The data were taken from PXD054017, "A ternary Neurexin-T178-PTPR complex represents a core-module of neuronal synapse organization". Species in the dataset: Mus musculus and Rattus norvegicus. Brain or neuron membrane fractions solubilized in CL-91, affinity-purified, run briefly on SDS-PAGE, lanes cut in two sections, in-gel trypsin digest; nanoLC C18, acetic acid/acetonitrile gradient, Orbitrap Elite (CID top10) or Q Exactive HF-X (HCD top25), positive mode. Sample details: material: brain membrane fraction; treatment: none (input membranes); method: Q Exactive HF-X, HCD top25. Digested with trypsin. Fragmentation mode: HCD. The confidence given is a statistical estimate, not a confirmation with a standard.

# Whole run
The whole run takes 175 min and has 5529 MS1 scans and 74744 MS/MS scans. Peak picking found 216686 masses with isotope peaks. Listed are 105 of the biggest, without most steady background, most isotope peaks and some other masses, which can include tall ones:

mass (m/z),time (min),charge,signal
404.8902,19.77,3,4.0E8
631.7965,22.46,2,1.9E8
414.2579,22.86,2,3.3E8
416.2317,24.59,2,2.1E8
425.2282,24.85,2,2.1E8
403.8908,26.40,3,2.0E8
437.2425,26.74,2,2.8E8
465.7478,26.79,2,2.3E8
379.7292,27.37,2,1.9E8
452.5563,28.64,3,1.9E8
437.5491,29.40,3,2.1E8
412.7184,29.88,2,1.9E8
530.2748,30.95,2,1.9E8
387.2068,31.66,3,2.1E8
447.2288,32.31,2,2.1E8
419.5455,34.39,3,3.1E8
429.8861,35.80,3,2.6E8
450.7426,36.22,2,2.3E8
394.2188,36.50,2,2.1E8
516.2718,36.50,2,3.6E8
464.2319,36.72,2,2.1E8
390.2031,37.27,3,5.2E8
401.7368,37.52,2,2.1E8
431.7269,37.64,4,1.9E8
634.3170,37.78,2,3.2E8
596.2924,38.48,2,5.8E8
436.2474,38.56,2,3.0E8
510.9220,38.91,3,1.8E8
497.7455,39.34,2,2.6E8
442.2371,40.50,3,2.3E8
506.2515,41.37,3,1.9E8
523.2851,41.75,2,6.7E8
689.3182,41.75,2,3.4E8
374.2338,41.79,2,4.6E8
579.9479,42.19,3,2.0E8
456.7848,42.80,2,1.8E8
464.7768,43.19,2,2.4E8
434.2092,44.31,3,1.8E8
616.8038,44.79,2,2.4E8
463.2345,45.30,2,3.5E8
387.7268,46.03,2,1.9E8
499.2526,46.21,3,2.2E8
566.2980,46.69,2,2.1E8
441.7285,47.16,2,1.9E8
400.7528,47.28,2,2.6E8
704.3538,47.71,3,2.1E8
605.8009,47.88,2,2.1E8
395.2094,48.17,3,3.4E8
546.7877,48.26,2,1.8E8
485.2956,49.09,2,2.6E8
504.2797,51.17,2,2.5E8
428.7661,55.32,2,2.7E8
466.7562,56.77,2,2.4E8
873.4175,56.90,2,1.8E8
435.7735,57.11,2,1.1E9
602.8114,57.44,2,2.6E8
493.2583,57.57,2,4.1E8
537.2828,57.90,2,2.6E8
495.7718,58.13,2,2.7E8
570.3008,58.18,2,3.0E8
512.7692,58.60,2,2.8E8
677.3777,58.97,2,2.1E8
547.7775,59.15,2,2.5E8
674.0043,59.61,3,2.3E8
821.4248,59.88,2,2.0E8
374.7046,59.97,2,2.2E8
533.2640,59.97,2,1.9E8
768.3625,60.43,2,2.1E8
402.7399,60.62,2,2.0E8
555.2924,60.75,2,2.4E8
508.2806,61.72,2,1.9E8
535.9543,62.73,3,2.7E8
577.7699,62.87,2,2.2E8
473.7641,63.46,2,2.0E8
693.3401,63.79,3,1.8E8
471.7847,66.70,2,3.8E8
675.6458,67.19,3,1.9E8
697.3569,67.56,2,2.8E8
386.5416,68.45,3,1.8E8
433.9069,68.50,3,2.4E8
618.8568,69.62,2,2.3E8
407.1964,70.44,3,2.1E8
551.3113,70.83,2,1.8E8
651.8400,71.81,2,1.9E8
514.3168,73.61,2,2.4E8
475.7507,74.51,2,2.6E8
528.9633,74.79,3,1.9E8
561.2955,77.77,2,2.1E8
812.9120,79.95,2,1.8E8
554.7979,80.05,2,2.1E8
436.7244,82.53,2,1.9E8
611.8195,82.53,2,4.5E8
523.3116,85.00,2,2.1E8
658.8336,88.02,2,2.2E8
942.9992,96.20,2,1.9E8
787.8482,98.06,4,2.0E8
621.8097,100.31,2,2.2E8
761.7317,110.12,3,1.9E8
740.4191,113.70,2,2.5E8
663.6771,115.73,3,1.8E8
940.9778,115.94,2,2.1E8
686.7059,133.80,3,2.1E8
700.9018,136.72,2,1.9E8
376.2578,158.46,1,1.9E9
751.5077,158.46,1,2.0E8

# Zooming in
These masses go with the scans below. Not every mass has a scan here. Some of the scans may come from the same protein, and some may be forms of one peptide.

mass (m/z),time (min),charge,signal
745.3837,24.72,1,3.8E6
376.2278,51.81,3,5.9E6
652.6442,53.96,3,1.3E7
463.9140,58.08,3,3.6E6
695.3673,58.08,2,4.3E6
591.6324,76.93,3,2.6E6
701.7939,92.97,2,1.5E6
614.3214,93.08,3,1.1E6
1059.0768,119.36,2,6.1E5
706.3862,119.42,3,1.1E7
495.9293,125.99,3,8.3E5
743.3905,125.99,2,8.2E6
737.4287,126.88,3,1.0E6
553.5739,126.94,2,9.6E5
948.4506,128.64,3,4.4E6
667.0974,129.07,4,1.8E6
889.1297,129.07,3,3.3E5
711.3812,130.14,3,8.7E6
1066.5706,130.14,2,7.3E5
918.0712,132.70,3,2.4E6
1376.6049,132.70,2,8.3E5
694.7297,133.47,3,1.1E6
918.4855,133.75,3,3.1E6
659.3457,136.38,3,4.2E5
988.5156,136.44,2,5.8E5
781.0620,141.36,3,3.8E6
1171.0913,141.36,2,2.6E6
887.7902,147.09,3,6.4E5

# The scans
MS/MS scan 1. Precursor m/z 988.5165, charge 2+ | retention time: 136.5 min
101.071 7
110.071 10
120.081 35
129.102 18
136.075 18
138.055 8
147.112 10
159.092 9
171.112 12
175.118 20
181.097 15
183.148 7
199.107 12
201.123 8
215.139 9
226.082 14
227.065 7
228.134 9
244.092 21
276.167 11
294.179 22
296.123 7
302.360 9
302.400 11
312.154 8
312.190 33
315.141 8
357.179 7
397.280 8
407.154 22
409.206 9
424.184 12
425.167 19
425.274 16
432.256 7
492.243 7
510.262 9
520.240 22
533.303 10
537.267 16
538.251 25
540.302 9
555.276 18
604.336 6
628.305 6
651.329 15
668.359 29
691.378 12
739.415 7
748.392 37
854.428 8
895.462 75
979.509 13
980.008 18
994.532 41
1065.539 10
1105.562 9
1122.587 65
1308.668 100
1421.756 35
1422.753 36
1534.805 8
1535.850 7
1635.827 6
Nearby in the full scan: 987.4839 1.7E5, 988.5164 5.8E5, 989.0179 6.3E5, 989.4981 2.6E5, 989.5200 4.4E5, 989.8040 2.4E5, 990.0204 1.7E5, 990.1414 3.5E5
Possible sequences:
#1 QDPTLLWQVFGSATGVTR | almost certain, 99%
Protein: Voltage-dependent calcium channel subunit alpha-2/delta-2 (Cacna2d2, Q6PHS9)
Fragment assignments:
a1	101.071
F immonium	120.081
W immonium	159.092
PT-CO internal	171.112
y1	175.118
PT-H2O internal	181.097
PT internal	199.107
VT internal	201.123
TL internal	215.139
b2-H2O	226.082
b2-NH3	227.065
QV internal	228.134
b2	244.092
y2	276.167
PTL-H2O internal	294.179
PTL internal	312.190
WQ internal	315.141
b4-H2O	424.184
b4-NH3	425.167
PTLL internal	425.274
y4	432.256
y5	533.303
b5-H2O	537.267
b5-NH3	538.251
b5	555.276
y6	604.336
b6-NH3	651.329
b6	668.359
y7	691.378
PTLLWQ internal	739.415
y8	748.392
y9	895.462
parent-H2O²⁺	979.509
parent-NH3²⁺	980.008
y10	994.532
y11-NH3	1105.562
y11	1122.587
y12	1308.668
y13	1421.756
y13 iso1	1422.753

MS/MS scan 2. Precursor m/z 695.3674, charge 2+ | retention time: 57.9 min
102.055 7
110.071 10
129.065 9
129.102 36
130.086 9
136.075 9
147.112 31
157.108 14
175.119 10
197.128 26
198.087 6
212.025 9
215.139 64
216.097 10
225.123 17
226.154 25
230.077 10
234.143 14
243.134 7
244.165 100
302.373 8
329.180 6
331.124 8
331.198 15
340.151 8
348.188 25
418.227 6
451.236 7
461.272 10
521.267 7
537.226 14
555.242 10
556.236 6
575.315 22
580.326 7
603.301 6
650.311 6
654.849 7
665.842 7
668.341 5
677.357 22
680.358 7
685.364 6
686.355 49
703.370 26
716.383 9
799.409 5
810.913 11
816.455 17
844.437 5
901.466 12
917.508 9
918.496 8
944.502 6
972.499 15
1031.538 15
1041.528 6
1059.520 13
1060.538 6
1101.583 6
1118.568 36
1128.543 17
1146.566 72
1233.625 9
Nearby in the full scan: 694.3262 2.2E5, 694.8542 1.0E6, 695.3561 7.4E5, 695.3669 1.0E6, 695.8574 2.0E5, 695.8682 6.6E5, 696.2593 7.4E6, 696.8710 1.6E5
Possible sequences:
#1 RPWYIQGASSPK | almost certain, 99%
Protein: Voltage-dependent calcium channel subunit alpha-2/delta-2 (Cacna2d2, Q6PHS9)
Fragment assignments:
GA internal	129.065
y1-H2O	129.102
y1-NH3	130.086
Y immonium	136.075
y1	147.112
GAS-H2O internal	198.087
GAS internal	216.097
y2-H2O	226.154
y2	244.165
y3	331.198
y4	418.227
b7²⁺	451.236
b9-H2O²⁺	521.267
b4	603.301
parent-H2O²⁺	686.355
b5	716.383
b6	844.437
b7	901.466
a8	944.502
b8	972.499
b9-H2O	1041.528
b9	1059.520
b9 iso1	1060.538
y10-H2O	1118.568
b10-H2O	1128.543
b10	1146.566
y11	1233.625
Probable second peptide in the scan: EIDNTLQNINSK, charge 2, m/z 694.85; its peaks: y2 234.143, b2 243.134, y3 348.188, y4 461.272, y5 575.315, y6 703.370, y7 816.455, y8 917.508, y9 1031.538

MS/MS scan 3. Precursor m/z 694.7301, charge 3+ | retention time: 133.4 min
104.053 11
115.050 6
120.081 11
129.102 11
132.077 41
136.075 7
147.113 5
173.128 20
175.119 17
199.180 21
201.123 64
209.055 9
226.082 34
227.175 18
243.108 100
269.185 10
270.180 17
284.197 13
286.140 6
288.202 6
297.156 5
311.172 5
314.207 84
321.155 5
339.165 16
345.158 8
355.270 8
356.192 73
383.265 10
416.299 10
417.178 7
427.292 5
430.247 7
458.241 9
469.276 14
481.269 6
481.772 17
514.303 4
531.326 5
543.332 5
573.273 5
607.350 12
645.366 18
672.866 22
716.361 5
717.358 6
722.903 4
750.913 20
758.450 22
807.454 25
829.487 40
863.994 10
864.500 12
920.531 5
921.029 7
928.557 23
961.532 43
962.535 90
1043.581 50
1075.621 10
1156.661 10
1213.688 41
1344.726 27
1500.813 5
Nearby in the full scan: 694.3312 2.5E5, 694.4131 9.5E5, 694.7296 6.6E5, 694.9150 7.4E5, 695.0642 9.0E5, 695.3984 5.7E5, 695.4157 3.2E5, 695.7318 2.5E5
Possible sequences:
#1 NQLILGVMGIDVALNDIKR | almost certain, 99%
Protein: Voltage-dependent calcium channel subunit alpha-2/delta-2 (Cacna2d2, Q6PHS9)
Fragment assignments:
M immonium	104.053
y1	175.119
LI-CO internal	199.180
b2-NH3	226.082
LI internal	227.175
b2	243.108
LGV internal	270.180
ILG internal	284.197
GID internal	286.140
b3-NH3	339.165
GVMG internal	345.158
b3	356.192
ILGV internal	383.265
y3	416.299
MGID internal	417.178
b4	469.276
y4-NH3	514.303
y4	531.326
y11²⁺	607.350
y5	645.366
y12²⁺	672.866
y14²⁺	750.913
y6	758.450
y15²⁺	807.454
y7	829.487
y16²⁺	863.994
y16²⁺ iso1	864.500
y17²⁺	920.531
y17²⁺ iso1	921.029
y8	928.557
y9	1043.581
y10	1156.661
y11	1213.688
y12	1344.726
y14	1500.813

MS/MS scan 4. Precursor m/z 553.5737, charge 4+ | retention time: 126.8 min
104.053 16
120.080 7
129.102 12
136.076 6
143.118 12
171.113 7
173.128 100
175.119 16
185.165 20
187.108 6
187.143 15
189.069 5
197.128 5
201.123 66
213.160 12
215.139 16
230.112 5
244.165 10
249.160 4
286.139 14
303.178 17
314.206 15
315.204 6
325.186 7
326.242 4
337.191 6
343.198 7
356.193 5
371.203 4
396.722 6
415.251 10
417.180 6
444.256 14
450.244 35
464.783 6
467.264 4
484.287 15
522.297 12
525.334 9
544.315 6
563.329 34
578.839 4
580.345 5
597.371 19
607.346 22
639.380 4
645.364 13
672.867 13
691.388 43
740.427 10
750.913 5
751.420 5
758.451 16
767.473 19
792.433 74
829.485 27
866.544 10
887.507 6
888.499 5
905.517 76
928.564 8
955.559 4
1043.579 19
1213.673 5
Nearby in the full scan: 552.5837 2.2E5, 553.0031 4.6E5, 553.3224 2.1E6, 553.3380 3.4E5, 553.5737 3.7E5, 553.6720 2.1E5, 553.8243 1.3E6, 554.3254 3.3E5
Possible sequences:
#1 KNQLILGVMGIDVALNDIKR via the M+1 peak | almost certain, 99%
Protein: Voltage-dependent calcium channel subunit alpha-2/delta-2 (Cacna2d2, Q6PHS9)
Fragment assignments:
M immonium	104.053
y1	175.119
GID internal	286.139
NQL internal	356.193
b3	371.203
y7²⁺	415.251
MGID internal	417.180
y8²⁺	464.783
b4-NH3	467.264
b4	484.287
y9²⁺	522.297
y10²⁺	578.839
b5-NH3	580.345
b5	597.371
y11²⁺	607.346
y5	645.364
y12²⁺	672.867
b13²⁺	691.388
y14²⁺	750.913
y14²⁺ iso1	751.420
y6	758.451
b7	767.473
y7	829.485
b8	866.544
y8	928.564
y9	1043.579
y11	1213.673

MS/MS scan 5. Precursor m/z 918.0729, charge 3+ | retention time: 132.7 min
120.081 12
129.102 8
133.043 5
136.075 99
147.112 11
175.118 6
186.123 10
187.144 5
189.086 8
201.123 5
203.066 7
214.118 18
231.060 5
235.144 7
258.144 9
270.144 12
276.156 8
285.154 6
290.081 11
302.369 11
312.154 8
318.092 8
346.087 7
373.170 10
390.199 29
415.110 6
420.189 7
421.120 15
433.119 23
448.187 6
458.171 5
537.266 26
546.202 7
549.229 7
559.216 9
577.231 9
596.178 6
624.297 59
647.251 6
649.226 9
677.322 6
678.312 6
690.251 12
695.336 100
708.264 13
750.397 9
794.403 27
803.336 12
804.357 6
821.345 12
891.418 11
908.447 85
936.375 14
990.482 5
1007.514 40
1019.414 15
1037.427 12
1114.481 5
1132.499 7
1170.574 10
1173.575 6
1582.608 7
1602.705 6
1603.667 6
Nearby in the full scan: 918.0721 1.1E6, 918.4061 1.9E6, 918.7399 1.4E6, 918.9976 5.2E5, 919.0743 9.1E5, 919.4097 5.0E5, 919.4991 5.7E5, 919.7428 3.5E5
Possible sequences:
#1 TSVC(cam)EMLDTLSDDDYVNVASFNEK | almost certain, 99%
Protein: Voltage-dependent calcium channel subunit alpha-2/delta-2 (Cacna2d2, Q6PHS9)
Fragment assignments:
F immonium	120.081
y1-H2O	129.102
C(cam) immonium	133.043
Y immonium	136.075
y1	147.112
VN-CO internal	186.123
b2	189.086
LS internal	201.123
SD internal	203.066
VN internal	214.118
DD internal	231.060
y2-H2O	258.144
b3-H2O	270.144
y2	276.156
NVA internal	285.154
C(cam)E internal	290.081
SDD internal	318.092
DDD internal	346.087
y3-NH3	373.170
y3	390.199
a4	420.189
C(cam)EM internal	421.120
SDDD internal	433.119
b4	448.187
y4	537.266
a5	549.229
b5-H2O	559.216
b5	577.231
y5	624.297
y6-H2O	677.322
y6-NH3	678.312
b6-H2O	690.251
y6	695.336
b6	708.264
y7	794.403
b7-H2O	803.336
b7	821.345
y8-NH3	891.418
y8	908.447
b8	936.375
y9-NH3	990.482
y9	1007.514
b9-H2O	1019.414
b9	1037.427
b10-H2O	1132.499
y10	1170.574
b14	1582.608
y14	1602.705

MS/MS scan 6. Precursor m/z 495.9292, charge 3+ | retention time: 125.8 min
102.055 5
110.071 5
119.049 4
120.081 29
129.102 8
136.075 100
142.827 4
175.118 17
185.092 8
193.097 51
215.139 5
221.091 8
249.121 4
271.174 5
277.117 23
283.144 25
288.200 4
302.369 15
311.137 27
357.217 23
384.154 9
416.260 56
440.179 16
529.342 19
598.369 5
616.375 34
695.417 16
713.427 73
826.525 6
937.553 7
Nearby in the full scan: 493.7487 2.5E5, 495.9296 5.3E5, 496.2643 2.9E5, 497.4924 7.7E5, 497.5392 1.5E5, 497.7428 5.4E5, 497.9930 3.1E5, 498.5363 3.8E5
Possible sequences:
#1 GYYFEIPSIGAIR | almost certain, 99%
Protein: Voltage-dependent calcium channel subunit alpha-2/delta-2 (Cacna2d2, Q6PHS9)
Fragment assignments:
E immonium	102.055
F immonium	120.081
Y immonium	136.075
y1	175.118
PS internal	185.092
a2	193.097
b2	221.091
FE-CO internal	249.121
y2-NH3	271.174
FE internal	277.117
YF-CO internal	283.144
y2	288.200
YF internal	311.137
y7²⁺	357.217
b3	384.154
y4	416.260
YFE internal	440.179
y5	529.342
y6-H2O	598.369
y6	616.375
y7-H2O	695.417
y7	713.427

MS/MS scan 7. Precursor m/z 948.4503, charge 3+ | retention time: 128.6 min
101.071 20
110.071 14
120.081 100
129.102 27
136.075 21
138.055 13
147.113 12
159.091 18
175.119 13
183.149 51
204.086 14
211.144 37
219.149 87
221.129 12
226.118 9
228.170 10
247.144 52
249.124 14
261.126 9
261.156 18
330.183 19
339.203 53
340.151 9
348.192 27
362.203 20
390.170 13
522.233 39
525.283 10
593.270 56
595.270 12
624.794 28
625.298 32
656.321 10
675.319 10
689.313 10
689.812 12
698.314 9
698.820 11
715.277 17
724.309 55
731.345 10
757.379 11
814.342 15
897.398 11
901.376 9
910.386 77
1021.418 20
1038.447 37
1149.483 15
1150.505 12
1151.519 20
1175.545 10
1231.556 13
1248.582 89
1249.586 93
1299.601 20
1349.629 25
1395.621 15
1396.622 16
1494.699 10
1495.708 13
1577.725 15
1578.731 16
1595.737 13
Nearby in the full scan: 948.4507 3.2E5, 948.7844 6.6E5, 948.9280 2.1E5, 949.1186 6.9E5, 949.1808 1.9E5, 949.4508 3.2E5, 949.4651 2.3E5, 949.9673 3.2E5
Possible sequences:
#1 VFTFSVGQHNYDVTPLQWMAC(cam)TNK | almost certain, 99%
Protein: Voltage-dependent calcium channel subunit alpha-2/delta-2 (Cacna2d2, Q6PHS9)
Fragment assignments:
Q immonium	101.071
H immonium	110.071
F immonium	120.081
y1-H2O	129.102
Y immonium	136.075
y1	147.113
W immonium	159.091
PL-CO internal	183.149
PL internal	211.144
a2	219.149
FT-CO internal	221.129
b2	247.144
FT internal	249.124
y2	261.156
b3-H2O	330.183
PLQ internal	339.203
b3	348.192
y3	362.203
y4	522.233
PLQW internal	525.283
y5	593.270
y10²⁺	624.794
y10²⁺ iso1	625.298
PLQWM internal	656.321
y11²⁺	675.319
b12-H2O²⁺	689.313
b12-NH3²⁺	689.812
b12²⁺	698.314
b12²⁺ iso1	698.820
y6	724.309
y7	910.386
y8-NH3	1021.418
y8	1038.447
y9	1151.519
y10-NH3	1231.556
y10	1248.582
y10 iso1	1249.586
y11	1349.629
b12	1395.621
b12 iso1	1396.622
b13	1494.699
b13 iso1	1495.708
b14-H2O	1577.725
b14-NH3	1578.731
b14	1595.737

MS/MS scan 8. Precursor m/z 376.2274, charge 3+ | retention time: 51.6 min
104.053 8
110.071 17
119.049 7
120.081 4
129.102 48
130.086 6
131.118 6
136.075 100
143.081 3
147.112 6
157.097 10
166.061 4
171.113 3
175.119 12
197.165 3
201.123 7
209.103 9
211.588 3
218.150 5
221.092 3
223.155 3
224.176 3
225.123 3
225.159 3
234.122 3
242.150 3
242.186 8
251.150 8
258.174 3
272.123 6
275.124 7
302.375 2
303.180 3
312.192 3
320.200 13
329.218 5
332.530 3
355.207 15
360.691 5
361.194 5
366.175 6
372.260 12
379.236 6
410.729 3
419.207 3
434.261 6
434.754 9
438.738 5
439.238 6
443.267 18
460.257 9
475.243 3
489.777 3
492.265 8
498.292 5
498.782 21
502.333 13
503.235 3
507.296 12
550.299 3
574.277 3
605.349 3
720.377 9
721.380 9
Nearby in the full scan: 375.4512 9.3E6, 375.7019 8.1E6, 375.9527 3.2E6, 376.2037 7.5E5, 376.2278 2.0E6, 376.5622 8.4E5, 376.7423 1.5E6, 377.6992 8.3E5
Possible sequences: no peptide assigned

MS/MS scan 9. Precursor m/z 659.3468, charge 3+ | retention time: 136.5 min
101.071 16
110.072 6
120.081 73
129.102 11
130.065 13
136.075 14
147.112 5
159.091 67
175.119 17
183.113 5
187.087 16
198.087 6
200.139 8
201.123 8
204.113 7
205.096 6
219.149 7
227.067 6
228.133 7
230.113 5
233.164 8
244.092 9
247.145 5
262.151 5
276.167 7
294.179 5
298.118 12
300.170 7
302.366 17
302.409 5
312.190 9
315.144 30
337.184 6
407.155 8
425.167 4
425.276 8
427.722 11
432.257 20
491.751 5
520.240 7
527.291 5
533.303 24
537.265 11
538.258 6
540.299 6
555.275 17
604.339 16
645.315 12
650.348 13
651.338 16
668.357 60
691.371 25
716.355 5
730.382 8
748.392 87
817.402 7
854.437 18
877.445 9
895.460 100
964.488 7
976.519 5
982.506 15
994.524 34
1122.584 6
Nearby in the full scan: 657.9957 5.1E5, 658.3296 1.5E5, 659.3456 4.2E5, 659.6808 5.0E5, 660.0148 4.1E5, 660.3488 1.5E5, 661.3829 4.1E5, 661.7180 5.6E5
Same neutral mass as scan 1, at another charge and at about the same time. Recurring here: scan 1's y4, y5, y6, y7, y8, y9, y10 and y11.
Possible sequences:
#1 QDPTLLWQVFGSATGVTR | almost certain, 99%
Protein: Voltage-dependent calcium channel subunit alpha-2/delta-2 (Cacna2d2, Q6PHS9)
Fragment assignments:
a1	101.071
F immonium	120.081
W immonium	159.091
y1	175.119
VT-H2O internal	183.113
QV-CO internal	200.139
VT internal	201.123
FG internal	205.096
VF-CO internal	219.149
b2-NH3	227.067
QV internal	228.133
ATG internal	230.113
b2	244.092
VF internal	247.145
y2	276.167
PTL-H2O internal	294.179
LW internal	300.170
PTL internal	312.190
WQ internal	315.144
y7-H2O²⁺	337.184
b4-NH3	425.167
PTLL internal	425.276
y4	432.257
LWQV internal	527.291
y5	533.303
b5-H2O	537.265
b5	555.275
y6	604.339
b6-H2O	650.348
b6-NH3	651.338
b6	668.357
y7	691.371
y8-H2O	730.382
y8	748.392
b7	854.437
y9-H2O	877.445
y9	895.460
b8-H2O	964.488
y10-H2O	976.519
y10	994.524
y11	1122.584

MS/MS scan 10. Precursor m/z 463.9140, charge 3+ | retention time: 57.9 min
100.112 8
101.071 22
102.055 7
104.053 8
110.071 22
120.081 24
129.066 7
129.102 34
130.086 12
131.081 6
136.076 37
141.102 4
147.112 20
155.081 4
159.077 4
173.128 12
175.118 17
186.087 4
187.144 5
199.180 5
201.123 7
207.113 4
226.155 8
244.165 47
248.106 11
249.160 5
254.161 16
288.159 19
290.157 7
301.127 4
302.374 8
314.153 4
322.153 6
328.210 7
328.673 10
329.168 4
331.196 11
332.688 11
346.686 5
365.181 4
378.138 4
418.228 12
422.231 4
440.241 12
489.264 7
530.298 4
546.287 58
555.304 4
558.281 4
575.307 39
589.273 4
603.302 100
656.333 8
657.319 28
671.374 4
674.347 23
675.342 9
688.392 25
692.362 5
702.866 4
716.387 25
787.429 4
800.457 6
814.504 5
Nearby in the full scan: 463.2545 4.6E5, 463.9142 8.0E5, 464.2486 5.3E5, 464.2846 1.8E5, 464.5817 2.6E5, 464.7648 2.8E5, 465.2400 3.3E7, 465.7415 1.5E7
Same neutral mass as scan 2, at another charge and at about the same time. Shared peaks include that scan's b4, b5, y1, y2, y3 and y4.
Possible sequences:
#1 RPWYIQGASSPK | almost certain, 99%
Protein: Voltage-dependent calcium channel subunit alpha-2/delta-2 (Cacna2d2, Q6PHS9)
Fragment assignments:
Q immonium	101.071
GA internal	129.066
y1-H2O	129.102
y1-NH3	130.086
AS-CO internal	131.081
Y immonium	136.076
y1	147.112
AS internal	159.077
QG internal	186.087
y2-H2O	226.155
y2	244.165
b2	254.161
y7-H2O²⁺	328.673
y7-H2O²⁺ iso1	329.168
y3	331.196
y4	418.228
b3-H2O	422.231
b3	440.241
y5	489.264
y6	546.287
a4	575.307
b4	603.302
y7-H2O	656.333
y7-NH3	657.319
y7	674.347
y7 iso1	675.342
a5	688.392
b5	716.387
y8	787.429

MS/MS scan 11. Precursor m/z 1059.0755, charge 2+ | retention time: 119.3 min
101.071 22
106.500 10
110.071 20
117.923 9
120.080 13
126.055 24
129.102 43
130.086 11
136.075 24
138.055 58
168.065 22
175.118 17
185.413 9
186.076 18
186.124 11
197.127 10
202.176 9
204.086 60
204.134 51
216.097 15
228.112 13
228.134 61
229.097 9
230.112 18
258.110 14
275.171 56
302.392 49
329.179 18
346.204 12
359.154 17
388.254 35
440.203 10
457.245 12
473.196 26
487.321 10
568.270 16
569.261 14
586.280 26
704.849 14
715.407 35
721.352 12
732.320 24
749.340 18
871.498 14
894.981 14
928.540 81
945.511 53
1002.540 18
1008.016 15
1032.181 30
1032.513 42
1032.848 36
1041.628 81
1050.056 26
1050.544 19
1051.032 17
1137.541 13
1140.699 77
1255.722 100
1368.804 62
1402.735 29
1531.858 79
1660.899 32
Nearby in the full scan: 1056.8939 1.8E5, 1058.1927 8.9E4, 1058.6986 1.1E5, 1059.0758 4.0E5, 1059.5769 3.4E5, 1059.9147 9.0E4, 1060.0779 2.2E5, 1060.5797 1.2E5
Possible sequences:
#1 INTQEYLDVLGRPMVLAGK | almost certain, 99%
Protein: Voltage-dependent calcium channel subunit alpha-2/delta-2 (Cacna2d2, Q6PHS9)
Fragment assignments:
Q immonium	101.071
y1-H2O	129.102
y1-NH3	130.086
Y immonium	136.075
y2-H2O	186.124
y2	204.134
NT internal	216.097
b2	228.134
PM internal	229.097
TQ internal	230.112
QE internal	258.110
y3	275.171
b3	329.179
TQE internal	359.154
y4	388.254
b4-NH3	440.203
b4	457.245
NTQE internal	473.196
y5	487.321
b5-H2O	568.270
b5-NH3	569.261
b5	586.280
y7	715.407
a6	721.352
b6-NH3	732.320
b6	749.340
y8	871.498
y16²⁺	894.981
y9	928.540
y17²⁺	945.511
y18²⁺	1002.540
y10	1041.628
parent-H2O²⁺	1050.056
parent-NH3²⁺	1050.544
parent-NH3²⁺ iso1	1051.032
y11	1140.699
y12	1255.722
y13	1368.804
b12	1402.735
y14	1531.858
y15	1660.899

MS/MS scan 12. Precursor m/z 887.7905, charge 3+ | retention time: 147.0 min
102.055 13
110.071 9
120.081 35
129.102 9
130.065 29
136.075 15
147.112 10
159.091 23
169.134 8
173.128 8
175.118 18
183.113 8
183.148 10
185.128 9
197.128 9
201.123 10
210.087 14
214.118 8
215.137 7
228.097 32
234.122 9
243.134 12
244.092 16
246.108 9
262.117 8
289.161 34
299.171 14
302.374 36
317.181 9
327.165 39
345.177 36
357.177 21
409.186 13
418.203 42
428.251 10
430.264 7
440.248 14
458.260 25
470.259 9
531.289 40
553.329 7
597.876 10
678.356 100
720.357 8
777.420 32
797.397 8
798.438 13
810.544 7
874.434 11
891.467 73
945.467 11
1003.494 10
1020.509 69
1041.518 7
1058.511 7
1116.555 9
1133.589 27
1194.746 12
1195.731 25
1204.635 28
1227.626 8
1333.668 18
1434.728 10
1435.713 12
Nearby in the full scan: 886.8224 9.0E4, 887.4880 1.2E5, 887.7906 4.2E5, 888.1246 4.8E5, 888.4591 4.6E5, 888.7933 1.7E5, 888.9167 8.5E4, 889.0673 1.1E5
Possible sequences:
#1 GSTVILNELNWTEALENVFIENR | almost certain, 99%
Protein: Voltage-dependent calcium channel subunit alpha-2/delta-2 (Cacna2d2, Q6PHS9)
Fragment assignments:
E immonium	102.055
F immonium	120.081
W immonium	159.091
TV-CO internal	173.128
y1	175.118
TV-H2O internal	183.113
AL internal	185.128
TV internal	201.123
NV internal	214.118
EL-CO internal	215.137
b3-H2O	228.097
EL internal	243.134
NE internal	244.092
b3	246.108
y2	289.161
a4	317.181
b4-H2O	327.165
b4	345.177
LNE internal	357.177
y3	418.203
a5	430.264
b5-H2O	440.248
b5	458.260
ILNE internal	470.259
y4	531.289
b6-H2O	553.329
y5	678.356
y6	777.420
b8-NH3	797.397
y7-NH3	874.434
y7	891.467
y8-NH3	1003.494
y8	1020.509
y9-NH3	1116.555
y9	1133.589
y10	1204.635
b11	1227.626
y11	1333.668
y12	1434.728
y12 iso1	1435.713

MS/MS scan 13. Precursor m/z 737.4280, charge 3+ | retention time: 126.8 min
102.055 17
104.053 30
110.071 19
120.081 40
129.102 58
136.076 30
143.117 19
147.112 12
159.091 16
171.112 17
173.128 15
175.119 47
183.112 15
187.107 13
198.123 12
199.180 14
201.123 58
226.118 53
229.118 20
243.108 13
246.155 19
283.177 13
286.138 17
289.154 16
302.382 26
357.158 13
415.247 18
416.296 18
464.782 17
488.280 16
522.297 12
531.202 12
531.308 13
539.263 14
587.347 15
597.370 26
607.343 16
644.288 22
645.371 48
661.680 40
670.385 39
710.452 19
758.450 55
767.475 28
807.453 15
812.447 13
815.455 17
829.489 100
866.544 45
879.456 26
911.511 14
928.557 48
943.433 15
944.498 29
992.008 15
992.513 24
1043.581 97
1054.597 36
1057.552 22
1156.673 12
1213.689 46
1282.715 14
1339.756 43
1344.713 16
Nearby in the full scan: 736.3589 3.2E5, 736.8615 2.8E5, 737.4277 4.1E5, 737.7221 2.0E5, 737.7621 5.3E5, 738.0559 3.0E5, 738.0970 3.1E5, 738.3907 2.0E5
Against scan 3, this peptide measures about 128.09 Da heavier. Shared peaks include scan 3's y7, y8, y9, y10, y11, y11²⁺, y12 and y15²⁺. Moved by the same mass: that scan's b4 to 597.370 (b5 here).
Possible sequences:
#1 KNQLILGVMGIDVALNDIKR | almost certain, 99%
Protein: Voltage-dependent calcium channel subunit alpha-2/delta-2 (Cacna2d2, Q6PHS9)
Fragment assignments:
M immonium	104.053
LG-CO internal	143.117
LG internal	171.112
y1	175.119
ID-CO internal	201.123
b2-NH3	226.118
ID internal	229.118
NQ internal	243.108
GID internal	286.138
y7²⁺	415.247
y3	416.296
y8²⁺	464.782
y9²⁺	522.297
b5	597.370
y11²⁺	607.343
y5	645.371
b6	710.452
y6	758.450
b7	767.475
y15²⁺	807.453
y7	829.489
b8	866.544
y8	928.557
y9	1043.581
b10	1054.597
y10	1156.673
y11	1213.689
b12	1282.715
y12	1344.713

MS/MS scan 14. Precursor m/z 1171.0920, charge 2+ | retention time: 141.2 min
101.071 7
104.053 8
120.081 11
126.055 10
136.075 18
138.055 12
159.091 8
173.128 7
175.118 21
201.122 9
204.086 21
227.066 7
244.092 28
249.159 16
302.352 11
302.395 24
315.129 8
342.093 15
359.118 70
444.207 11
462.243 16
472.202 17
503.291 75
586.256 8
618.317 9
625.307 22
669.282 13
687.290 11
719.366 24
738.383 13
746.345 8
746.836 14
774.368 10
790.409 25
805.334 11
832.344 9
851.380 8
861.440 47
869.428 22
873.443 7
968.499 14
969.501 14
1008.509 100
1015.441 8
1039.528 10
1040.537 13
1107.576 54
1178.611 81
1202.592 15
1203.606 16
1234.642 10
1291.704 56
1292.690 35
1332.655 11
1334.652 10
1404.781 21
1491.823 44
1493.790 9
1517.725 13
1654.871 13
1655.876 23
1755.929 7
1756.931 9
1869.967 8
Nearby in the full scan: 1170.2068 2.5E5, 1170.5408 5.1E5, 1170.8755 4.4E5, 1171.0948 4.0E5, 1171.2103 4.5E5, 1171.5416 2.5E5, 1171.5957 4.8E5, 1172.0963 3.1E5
Possible sequences:
#1 DQDLNTYSLLAVFAATDGGITR | almost certain, 99%
Protein: Voltage-dependent calcium channel subunit alpha-2/delta-2 (Cacna2d2, Q6PHS9)
Fragment assignments:
Q immonium	101.071
F immonium	120.081
Y immonium	136.075
SL-CO internal	173.128
y1	175.118
SL internal	201.122
b2-NH3	227.066
b2	244.092
b3-NH3	342.093
b3	359.118
a4	444.207
b4	472.202
y5	503.291
y6	618.317
b6-H2O	669.282
b6	687.290
y7	719.366
y8	790.409
b7-H2O	832.344
y9	861.440
y10	1008.509
y20-H2O²⁺	1040.537
y11	1107.576
y12	1178.611
y13	1291.704
y13 iso1	1292.690
y14	1404.781
y15	1491.823
y16	1654.871
y16 iso1	1655.876
y17	1755.929
y17 iso1	1756.931
y18	1869.967
Probable second peptide in the scan: YIEQATVHSSMNEMLEEGQEYAVMLYTWR, charge 3, m/z 1170.21; its peaks: y3 462.243, y4 625.307, y5 738.383, y6 869.428, y7 968.499, y8 1039.528, y9 1202.592

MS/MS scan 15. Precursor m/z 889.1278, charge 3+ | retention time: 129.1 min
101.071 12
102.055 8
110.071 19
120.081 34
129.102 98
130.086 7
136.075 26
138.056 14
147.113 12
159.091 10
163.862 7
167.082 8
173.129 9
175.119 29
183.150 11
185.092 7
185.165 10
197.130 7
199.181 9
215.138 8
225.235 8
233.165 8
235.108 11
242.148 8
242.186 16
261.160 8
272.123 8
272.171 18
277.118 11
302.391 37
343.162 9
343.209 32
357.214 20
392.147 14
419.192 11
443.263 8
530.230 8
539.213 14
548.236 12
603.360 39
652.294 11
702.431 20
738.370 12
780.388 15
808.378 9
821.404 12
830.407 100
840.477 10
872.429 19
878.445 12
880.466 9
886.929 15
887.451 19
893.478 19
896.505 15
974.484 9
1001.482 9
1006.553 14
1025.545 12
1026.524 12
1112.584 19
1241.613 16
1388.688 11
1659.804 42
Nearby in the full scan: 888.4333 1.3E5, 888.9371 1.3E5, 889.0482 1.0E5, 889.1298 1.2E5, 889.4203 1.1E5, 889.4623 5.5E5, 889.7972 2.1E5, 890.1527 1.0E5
Possible sequences:
#1 LKDFEFLLPSSFESEGHVFIAPR | almost certain, 99%
Protein: Voltage-dependent calcium channel subunit alpha-2/delta-2 (Cacna2d2, Q6PHS9)
Fragment assignments:
E immonium	102.055
H immonium	110.071
F immonium	120.081
PS-H2O internal	167.082
y1	175.119
PS internal	185.092
FL-CO internal	233.165
SF internal	235.108
b2	242.186
FL internal	261.160
PSS internal	272.123
y2	272.171
FE internal	277.118
y3	343.209
b3	357.214
DFE internal	392.147
PSSF internal	419.192
DFEF internal	539.213
PSSFE internal	548.236
y5	603.360
y6	702.431
y13²⁺	738.370
b6	780.388
y15-H2O²⁺	821.404
y15²⁺	830.407
y16-NH3²⁺	878.445
y16²⁺	886.929
b7	893.478
y8	896.505
b8	1006.553
y9	1025.545
y10	1112.584
y11	1241.613
y12	1388.688
y15	1659.804

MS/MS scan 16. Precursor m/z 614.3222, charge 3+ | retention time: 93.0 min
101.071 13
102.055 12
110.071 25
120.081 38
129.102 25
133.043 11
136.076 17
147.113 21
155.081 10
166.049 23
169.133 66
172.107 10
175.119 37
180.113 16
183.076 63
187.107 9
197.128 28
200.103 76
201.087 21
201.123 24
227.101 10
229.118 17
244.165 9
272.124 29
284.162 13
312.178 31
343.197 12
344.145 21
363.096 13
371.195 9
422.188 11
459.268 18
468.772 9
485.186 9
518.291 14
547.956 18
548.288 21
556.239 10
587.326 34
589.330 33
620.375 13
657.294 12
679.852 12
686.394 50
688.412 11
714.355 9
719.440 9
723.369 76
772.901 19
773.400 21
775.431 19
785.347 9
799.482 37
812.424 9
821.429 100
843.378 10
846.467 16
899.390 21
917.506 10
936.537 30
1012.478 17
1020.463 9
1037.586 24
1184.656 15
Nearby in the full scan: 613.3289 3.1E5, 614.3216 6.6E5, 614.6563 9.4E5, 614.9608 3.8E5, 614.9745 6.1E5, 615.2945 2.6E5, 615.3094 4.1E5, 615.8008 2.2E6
Possible sequences:
#1 AQPVSC(pam)FTHLVQANVR | highly likely, 90%
Protein: Voltage-dependent calcium channel subunit alpha-2/delta-2 (Cacna2d2, Q6PHS9)
Fragment assignments:
Q immonium	101.071
H immonium	110.071
F immonium	120.081
PV-CO internal	169.133
a2	172.107
y1	175.119
b2-NH3	183.076
VS internal	187.107
PV internal	197.128
b2	200.103
PVS internal	284.162
y4	459.268
y8²⁺	468.772
y14³⁺	547.956
y14³⁺ iso1	548.288
y5	587.326
y11²⁺	679.852
y6	686.394
y12²⁺	723.369
y13²⁺	772.901
y13²⁺ iso1	773.400
y7	799.482
y14-H2O²⁺	812.424
y14²⁺	821.429
y8	936.537
y9	1037.586
y10	1184.656

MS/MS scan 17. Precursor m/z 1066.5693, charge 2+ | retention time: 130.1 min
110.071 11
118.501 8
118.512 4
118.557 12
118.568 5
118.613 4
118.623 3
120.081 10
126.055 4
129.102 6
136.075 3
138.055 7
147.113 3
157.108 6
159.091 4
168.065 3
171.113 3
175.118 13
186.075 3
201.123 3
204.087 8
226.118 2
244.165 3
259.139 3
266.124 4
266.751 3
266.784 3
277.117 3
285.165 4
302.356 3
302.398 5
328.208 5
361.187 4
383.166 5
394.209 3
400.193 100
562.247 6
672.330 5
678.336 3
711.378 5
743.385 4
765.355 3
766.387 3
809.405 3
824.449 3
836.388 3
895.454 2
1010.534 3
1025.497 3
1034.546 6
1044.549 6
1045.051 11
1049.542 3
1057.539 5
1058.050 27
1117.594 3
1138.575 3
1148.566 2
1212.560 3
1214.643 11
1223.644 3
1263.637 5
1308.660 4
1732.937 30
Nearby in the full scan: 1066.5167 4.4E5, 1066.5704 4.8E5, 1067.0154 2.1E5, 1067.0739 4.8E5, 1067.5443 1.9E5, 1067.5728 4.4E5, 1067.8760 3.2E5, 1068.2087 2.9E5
Relative to scan 9, this peptide measures about 156.11 Da heavier. The peaks in common include scan 9's y1 and y9. Shifted by that mass: that scan's b2 to 400.193 (b3 here), b5 to 711.378 (b6 here), b6 to 824.449 (b7 here), b7 to 1010.534 (b8 here).
Possible sequences:
#1 RQDPTLLWQVFGSATGVTR | highly likely, 90%
Protein: Voltage-dependent calcium channel subunit alpha-2/delta-2 (Cacna2d2, Q6PHS9)
Fragment assignments:
F immonium	120.081
y1-H2O	157.108
W immonium	159.091
y1	175.118
VT internal	201.123
y2-NH3	259.139
b2	285.165
b3-NH3	383.166
b3	400.193
b6	711.378
b7	824.449
y9	895.454
b8	1010.534
parent-H2O²⁺	1057.539
parent-NH3²⁺	1058.050
b9	1138.575
y12	1308.660
y16	1732.937

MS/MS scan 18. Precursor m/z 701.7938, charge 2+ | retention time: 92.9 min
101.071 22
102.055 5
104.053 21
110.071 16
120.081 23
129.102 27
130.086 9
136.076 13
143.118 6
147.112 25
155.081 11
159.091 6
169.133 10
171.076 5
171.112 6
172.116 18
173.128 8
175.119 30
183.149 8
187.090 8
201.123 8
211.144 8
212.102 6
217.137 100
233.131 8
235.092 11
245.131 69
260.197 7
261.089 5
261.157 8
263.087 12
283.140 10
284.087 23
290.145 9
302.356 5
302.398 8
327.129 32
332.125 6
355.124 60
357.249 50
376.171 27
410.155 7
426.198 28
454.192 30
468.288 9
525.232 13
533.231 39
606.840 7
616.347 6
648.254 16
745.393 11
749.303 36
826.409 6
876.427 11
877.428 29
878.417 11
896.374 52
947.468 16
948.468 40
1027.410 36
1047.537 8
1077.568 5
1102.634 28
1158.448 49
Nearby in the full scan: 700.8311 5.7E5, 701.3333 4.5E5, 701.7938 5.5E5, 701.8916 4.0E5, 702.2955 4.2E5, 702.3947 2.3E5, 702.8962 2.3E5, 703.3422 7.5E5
Possible sequences:
#1 MIMMFTDGGEDR | almost certain, 99%
Protein: Voltage-dependent calcium channel subunit alpha-2/delta-2 (Cacna2d2, Q6PHS9)
Fragment assignments:
E immonium	102.055
M immonium	104.053
F immonium	120.081
y1	175.119
a2	217.137
MM-CO internal	235.092
b2	245.131
MM internal	263.087
y2	290.145
b3	376.171
MMF internal	410.155
y5	533.231
y6	648.254
y7	749.303
y8	896.374
y9	1027.410
y10	1158.448

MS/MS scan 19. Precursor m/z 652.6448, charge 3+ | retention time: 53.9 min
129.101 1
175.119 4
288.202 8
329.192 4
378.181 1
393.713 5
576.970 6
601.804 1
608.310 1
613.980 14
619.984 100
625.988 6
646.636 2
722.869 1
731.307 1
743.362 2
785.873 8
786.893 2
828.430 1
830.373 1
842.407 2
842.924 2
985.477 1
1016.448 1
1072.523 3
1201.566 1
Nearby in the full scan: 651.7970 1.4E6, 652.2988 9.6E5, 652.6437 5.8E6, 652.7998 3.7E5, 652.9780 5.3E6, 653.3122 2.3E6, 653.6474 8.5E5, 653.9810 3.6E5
Possible sequences:
#1 C(cam)LSPGSAPSLGPDGGGGGSGLR | about even, 50%
#2 GTLGGSNC(cam)PFQM(ox)SMALLR | less likely, 10%
#3 GTVAAASSGAAGGGGGGAGAGAPGGGR | less likely, 10%
Fragment assignments for the first candidate:
y1	175.119
y2	288.202
parent-H2O³⁺	646.636

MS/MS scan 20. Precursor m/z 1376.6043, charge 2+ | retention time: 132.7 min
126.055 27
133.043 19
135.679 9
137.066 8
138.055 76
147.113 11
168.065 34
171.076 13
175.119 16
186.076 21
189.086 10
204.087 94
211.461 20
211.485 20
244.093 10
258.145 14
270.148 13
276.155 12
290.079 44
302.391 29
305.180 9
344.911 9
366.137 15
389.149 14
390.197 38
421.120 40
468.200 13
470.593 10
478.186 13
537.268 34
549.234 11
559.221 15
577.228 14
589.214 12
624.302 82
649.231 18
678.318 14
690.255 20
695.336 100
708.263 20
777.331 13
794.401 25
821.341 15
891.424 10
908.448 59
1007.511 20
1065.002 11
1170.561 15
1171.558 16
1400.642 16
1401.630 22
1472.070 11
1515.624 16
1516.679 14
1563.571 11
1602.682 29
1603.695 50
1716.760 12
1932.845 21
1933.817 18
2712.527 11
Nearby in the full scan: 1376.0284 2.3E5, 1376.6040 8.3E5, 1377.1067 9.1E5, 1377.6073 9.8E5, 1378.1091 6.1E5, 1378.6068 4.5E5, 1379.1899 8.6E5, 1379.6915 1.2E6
The same neutral mass as scan 5, at another charge and at about the same time. Shared peaks include that scan's y4, y5, y6, y7, y8, y9, y10 and y14.
Possible sequences:
#1 TSVC(cam)EMLDTLSDDDYVNVASFNEK | almost certain, 99%
Protein: Voltage-dependent calcium channel subunit alpha-2/delta-2 (Cacna2d2, Q6PHS9)
Fragment assignments:
C(cam) immonium	133.043
y1	147.113
b2-H2O	171.076
b2	189.086
NE internal	244.093
y2-H2O	258.145
b3-H2O	270.148
y2	276.155
C(cam)E internal	290.079
VC(cam)E internal	389.149
y3	390.197
C(cam)EM internal	421.120
SFNE internal	478.186
y4	537.268
a5	549.234
b5-H2O	559.221
b5	577.228
y5	624.302
y6-NH3	678.318
b6-H2O	690.255
y6	695.336
b6	708.263
y7	794.401
b7	821.341
y8-NH3	891.424
y8	908.448
y9	1007.511
y10	1170.561
y10 iso1	1171.558
y12	1400.642
y12 iso1	1401.630
y13	1515.624
y14	1602.682
y14 iso1	1603.695

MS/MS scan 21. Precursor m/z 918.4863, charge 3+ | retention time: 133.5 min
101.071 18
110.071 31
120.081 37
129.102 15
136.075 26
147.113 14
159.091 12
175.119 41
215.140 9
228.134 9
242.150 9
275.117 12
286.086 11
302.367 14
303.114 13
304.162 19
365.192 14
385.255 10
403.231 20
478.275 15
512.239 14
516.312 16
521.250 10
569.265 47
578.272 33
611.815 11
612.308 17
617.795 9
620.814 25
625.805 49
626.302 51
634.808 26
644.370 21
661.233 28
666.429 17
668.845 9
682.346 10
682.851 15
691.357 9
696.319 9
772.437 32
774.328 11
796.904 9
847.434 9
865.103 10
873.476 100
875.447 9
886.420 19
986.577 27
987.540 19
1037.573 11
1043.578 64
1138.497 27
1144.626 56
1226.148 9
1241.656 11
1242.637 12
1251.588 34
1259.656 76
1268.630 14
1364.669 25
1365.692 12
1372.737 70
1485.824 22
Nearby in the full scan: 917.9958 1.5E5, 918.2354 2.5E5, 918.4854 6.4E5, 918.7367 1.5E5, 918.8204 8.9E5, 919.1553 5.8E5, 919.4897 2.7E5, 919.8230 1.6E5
Possible sequences:
#1 QC(pam)NNFLLHNLILDTGITQQLVER | more likely than not, 75%
Protein: Voltage-dependent calcium channel subunit alpha-2/delta-2 (Cacna2d2, Q6PHS9), if the peptide is right
Fragment assignments:
a1	101.071
H immonium	110.071
F immonium	120.081
y1	175.119
IT internal	215.140
NL internal	228.134
QL internal	242.150
a2	275.117
b2-NH3	286.086
b2	303.114
y2	304.162
LHN internal	365.192
y3	403.231
LLHN internal	478.275
b8-H2O²⁺	512.239
y4	516.312
b8²⁺	521.250
b9-H2O²⁺	569.265
b9²⁺	578.272
b10-H2O²⁺	625.805
b10-NH3²⁺	626.302
b10²⁺	634.808
y5	644.370
b5-NH3	661.233
b11-H2O²⁺	682.346
b11-NH3²⁺	682.851
b11²⁺	691.357
y6	772.437
b6-NH3	774.328
b13-NH3²⁺	796.904
b14-NH3²⁺	847.434
y7	873.476
b15-H2O²⁺	875.447
b7-H2O	886.420
y8	986.577
y9	1043.578
b9-NH3	1138.497
y10	1144.626
y21²⁺	1226.148
y11-H2O	1241.656
y11-NH3	1242.637
b10-NH3	1251.588
y11	1259.656
b10	1268.630
b11-NH3	1364.669
b11-NH3 iso1	1365.692
y12	1372.737
y13	1485.824

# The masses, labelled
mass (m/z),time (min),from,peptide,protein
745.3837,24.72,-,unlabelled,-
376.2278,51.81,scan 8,unlabelled,-
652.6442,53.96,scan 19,C(cam)LSPGSAPSLGPDGGGGGSGLR (uncertain),-
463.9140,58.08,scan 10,RPWYIQGASSPK,Cacna2d2
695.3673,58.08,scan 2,RPWYIQGASSPK,Cacna2d2
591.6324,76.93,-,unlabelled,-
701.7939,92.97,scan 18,MIMMFTDGGEDR,Cacna2d2
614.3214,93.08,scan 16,AQPVSC(pam)FTHLVQANVR,Cacna2d2
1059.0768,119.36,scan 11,INTQEYLDVLGRPMVLAGK,Cacna2d2
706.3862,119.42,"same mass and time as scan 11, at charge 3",INTQEYLDVLGRPMVLAGK,Cacna2d2
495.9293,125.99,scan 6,GYYFEIPSIGAIR,Cacna2d2
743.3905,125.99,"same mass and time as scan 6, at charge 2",GYYFEIPSIGAIR,Cacna2d2
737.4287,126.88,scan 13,KNQLILGVMGIDVALNDIKR,Cacna2d2
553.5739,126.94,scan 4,KNQLILGVMGIDVALNDIKR via the M+1 peak,Cacna2d2
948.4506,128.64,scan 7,VFTFSVGQHNYDVTPLQWMAC(cam)TNK,Cacna2d2
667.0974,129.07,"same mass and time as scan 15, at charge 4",LKDFEFLLPSSFESEGHVFIAPR,Cacna2d2
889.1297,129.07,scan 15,LKDFEFLLPSSFESEGHVFIAPR,Cacna2d2
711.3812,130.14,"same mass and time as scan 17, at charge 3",RQDPTLLWQVFGSATGVTR,Cacna2d2
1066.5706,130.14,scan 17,RQDPTLLWQVFGSATGVTR,Cacna2d2
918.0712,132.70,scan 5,TSVC(cam)EMLDTLSDDDYVNVASFNEK,Cacna2d2
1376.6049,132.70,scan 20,TSVC(cam)EMLDTLSDDDYVNVASFNEK,Cacna2d2
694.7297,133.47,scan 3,NQLILGVMGIDVALNDIKR,Cacna2d2
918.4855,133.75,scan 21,QC(pam)NNFLLHNLILDTGITQQLVER (uncertain),"Cacna2d2, if the peptide is right"
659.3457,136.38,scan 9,QDPTLLWQVFGSATGVTR,Cacna2d2
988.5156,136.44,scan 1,QDPTLLWQVFGSATGVTR,Cacna2d2
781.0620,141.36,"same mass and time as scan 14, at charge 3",DQDLNTYSLLAVFAATDGGITR,Cacna2d2
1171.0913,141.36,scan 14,DQDLNTYSLLAVFAATDGGITR,Cacna2d2
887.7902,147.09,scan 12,GSTVILNELNWTEALENVFIENR,Cacna2d2

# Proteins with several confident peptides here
- Scans 1, 2, 3, 4, 5, 6, 7, 9, 10, 11, 12, 13, 14, 15, 16, 17, 18 and 20: 14 peptides of Voltage-dependent calcium channel subunit alpha-2/delta-2 (Cacna2d2, Q6PHS9). These scans cover residues 220-261, 282-293, 315-354, 398-409, 426-481, 520-539, 670-692 and 750-771 of its 1154 residues. Scan 21 may belong here too.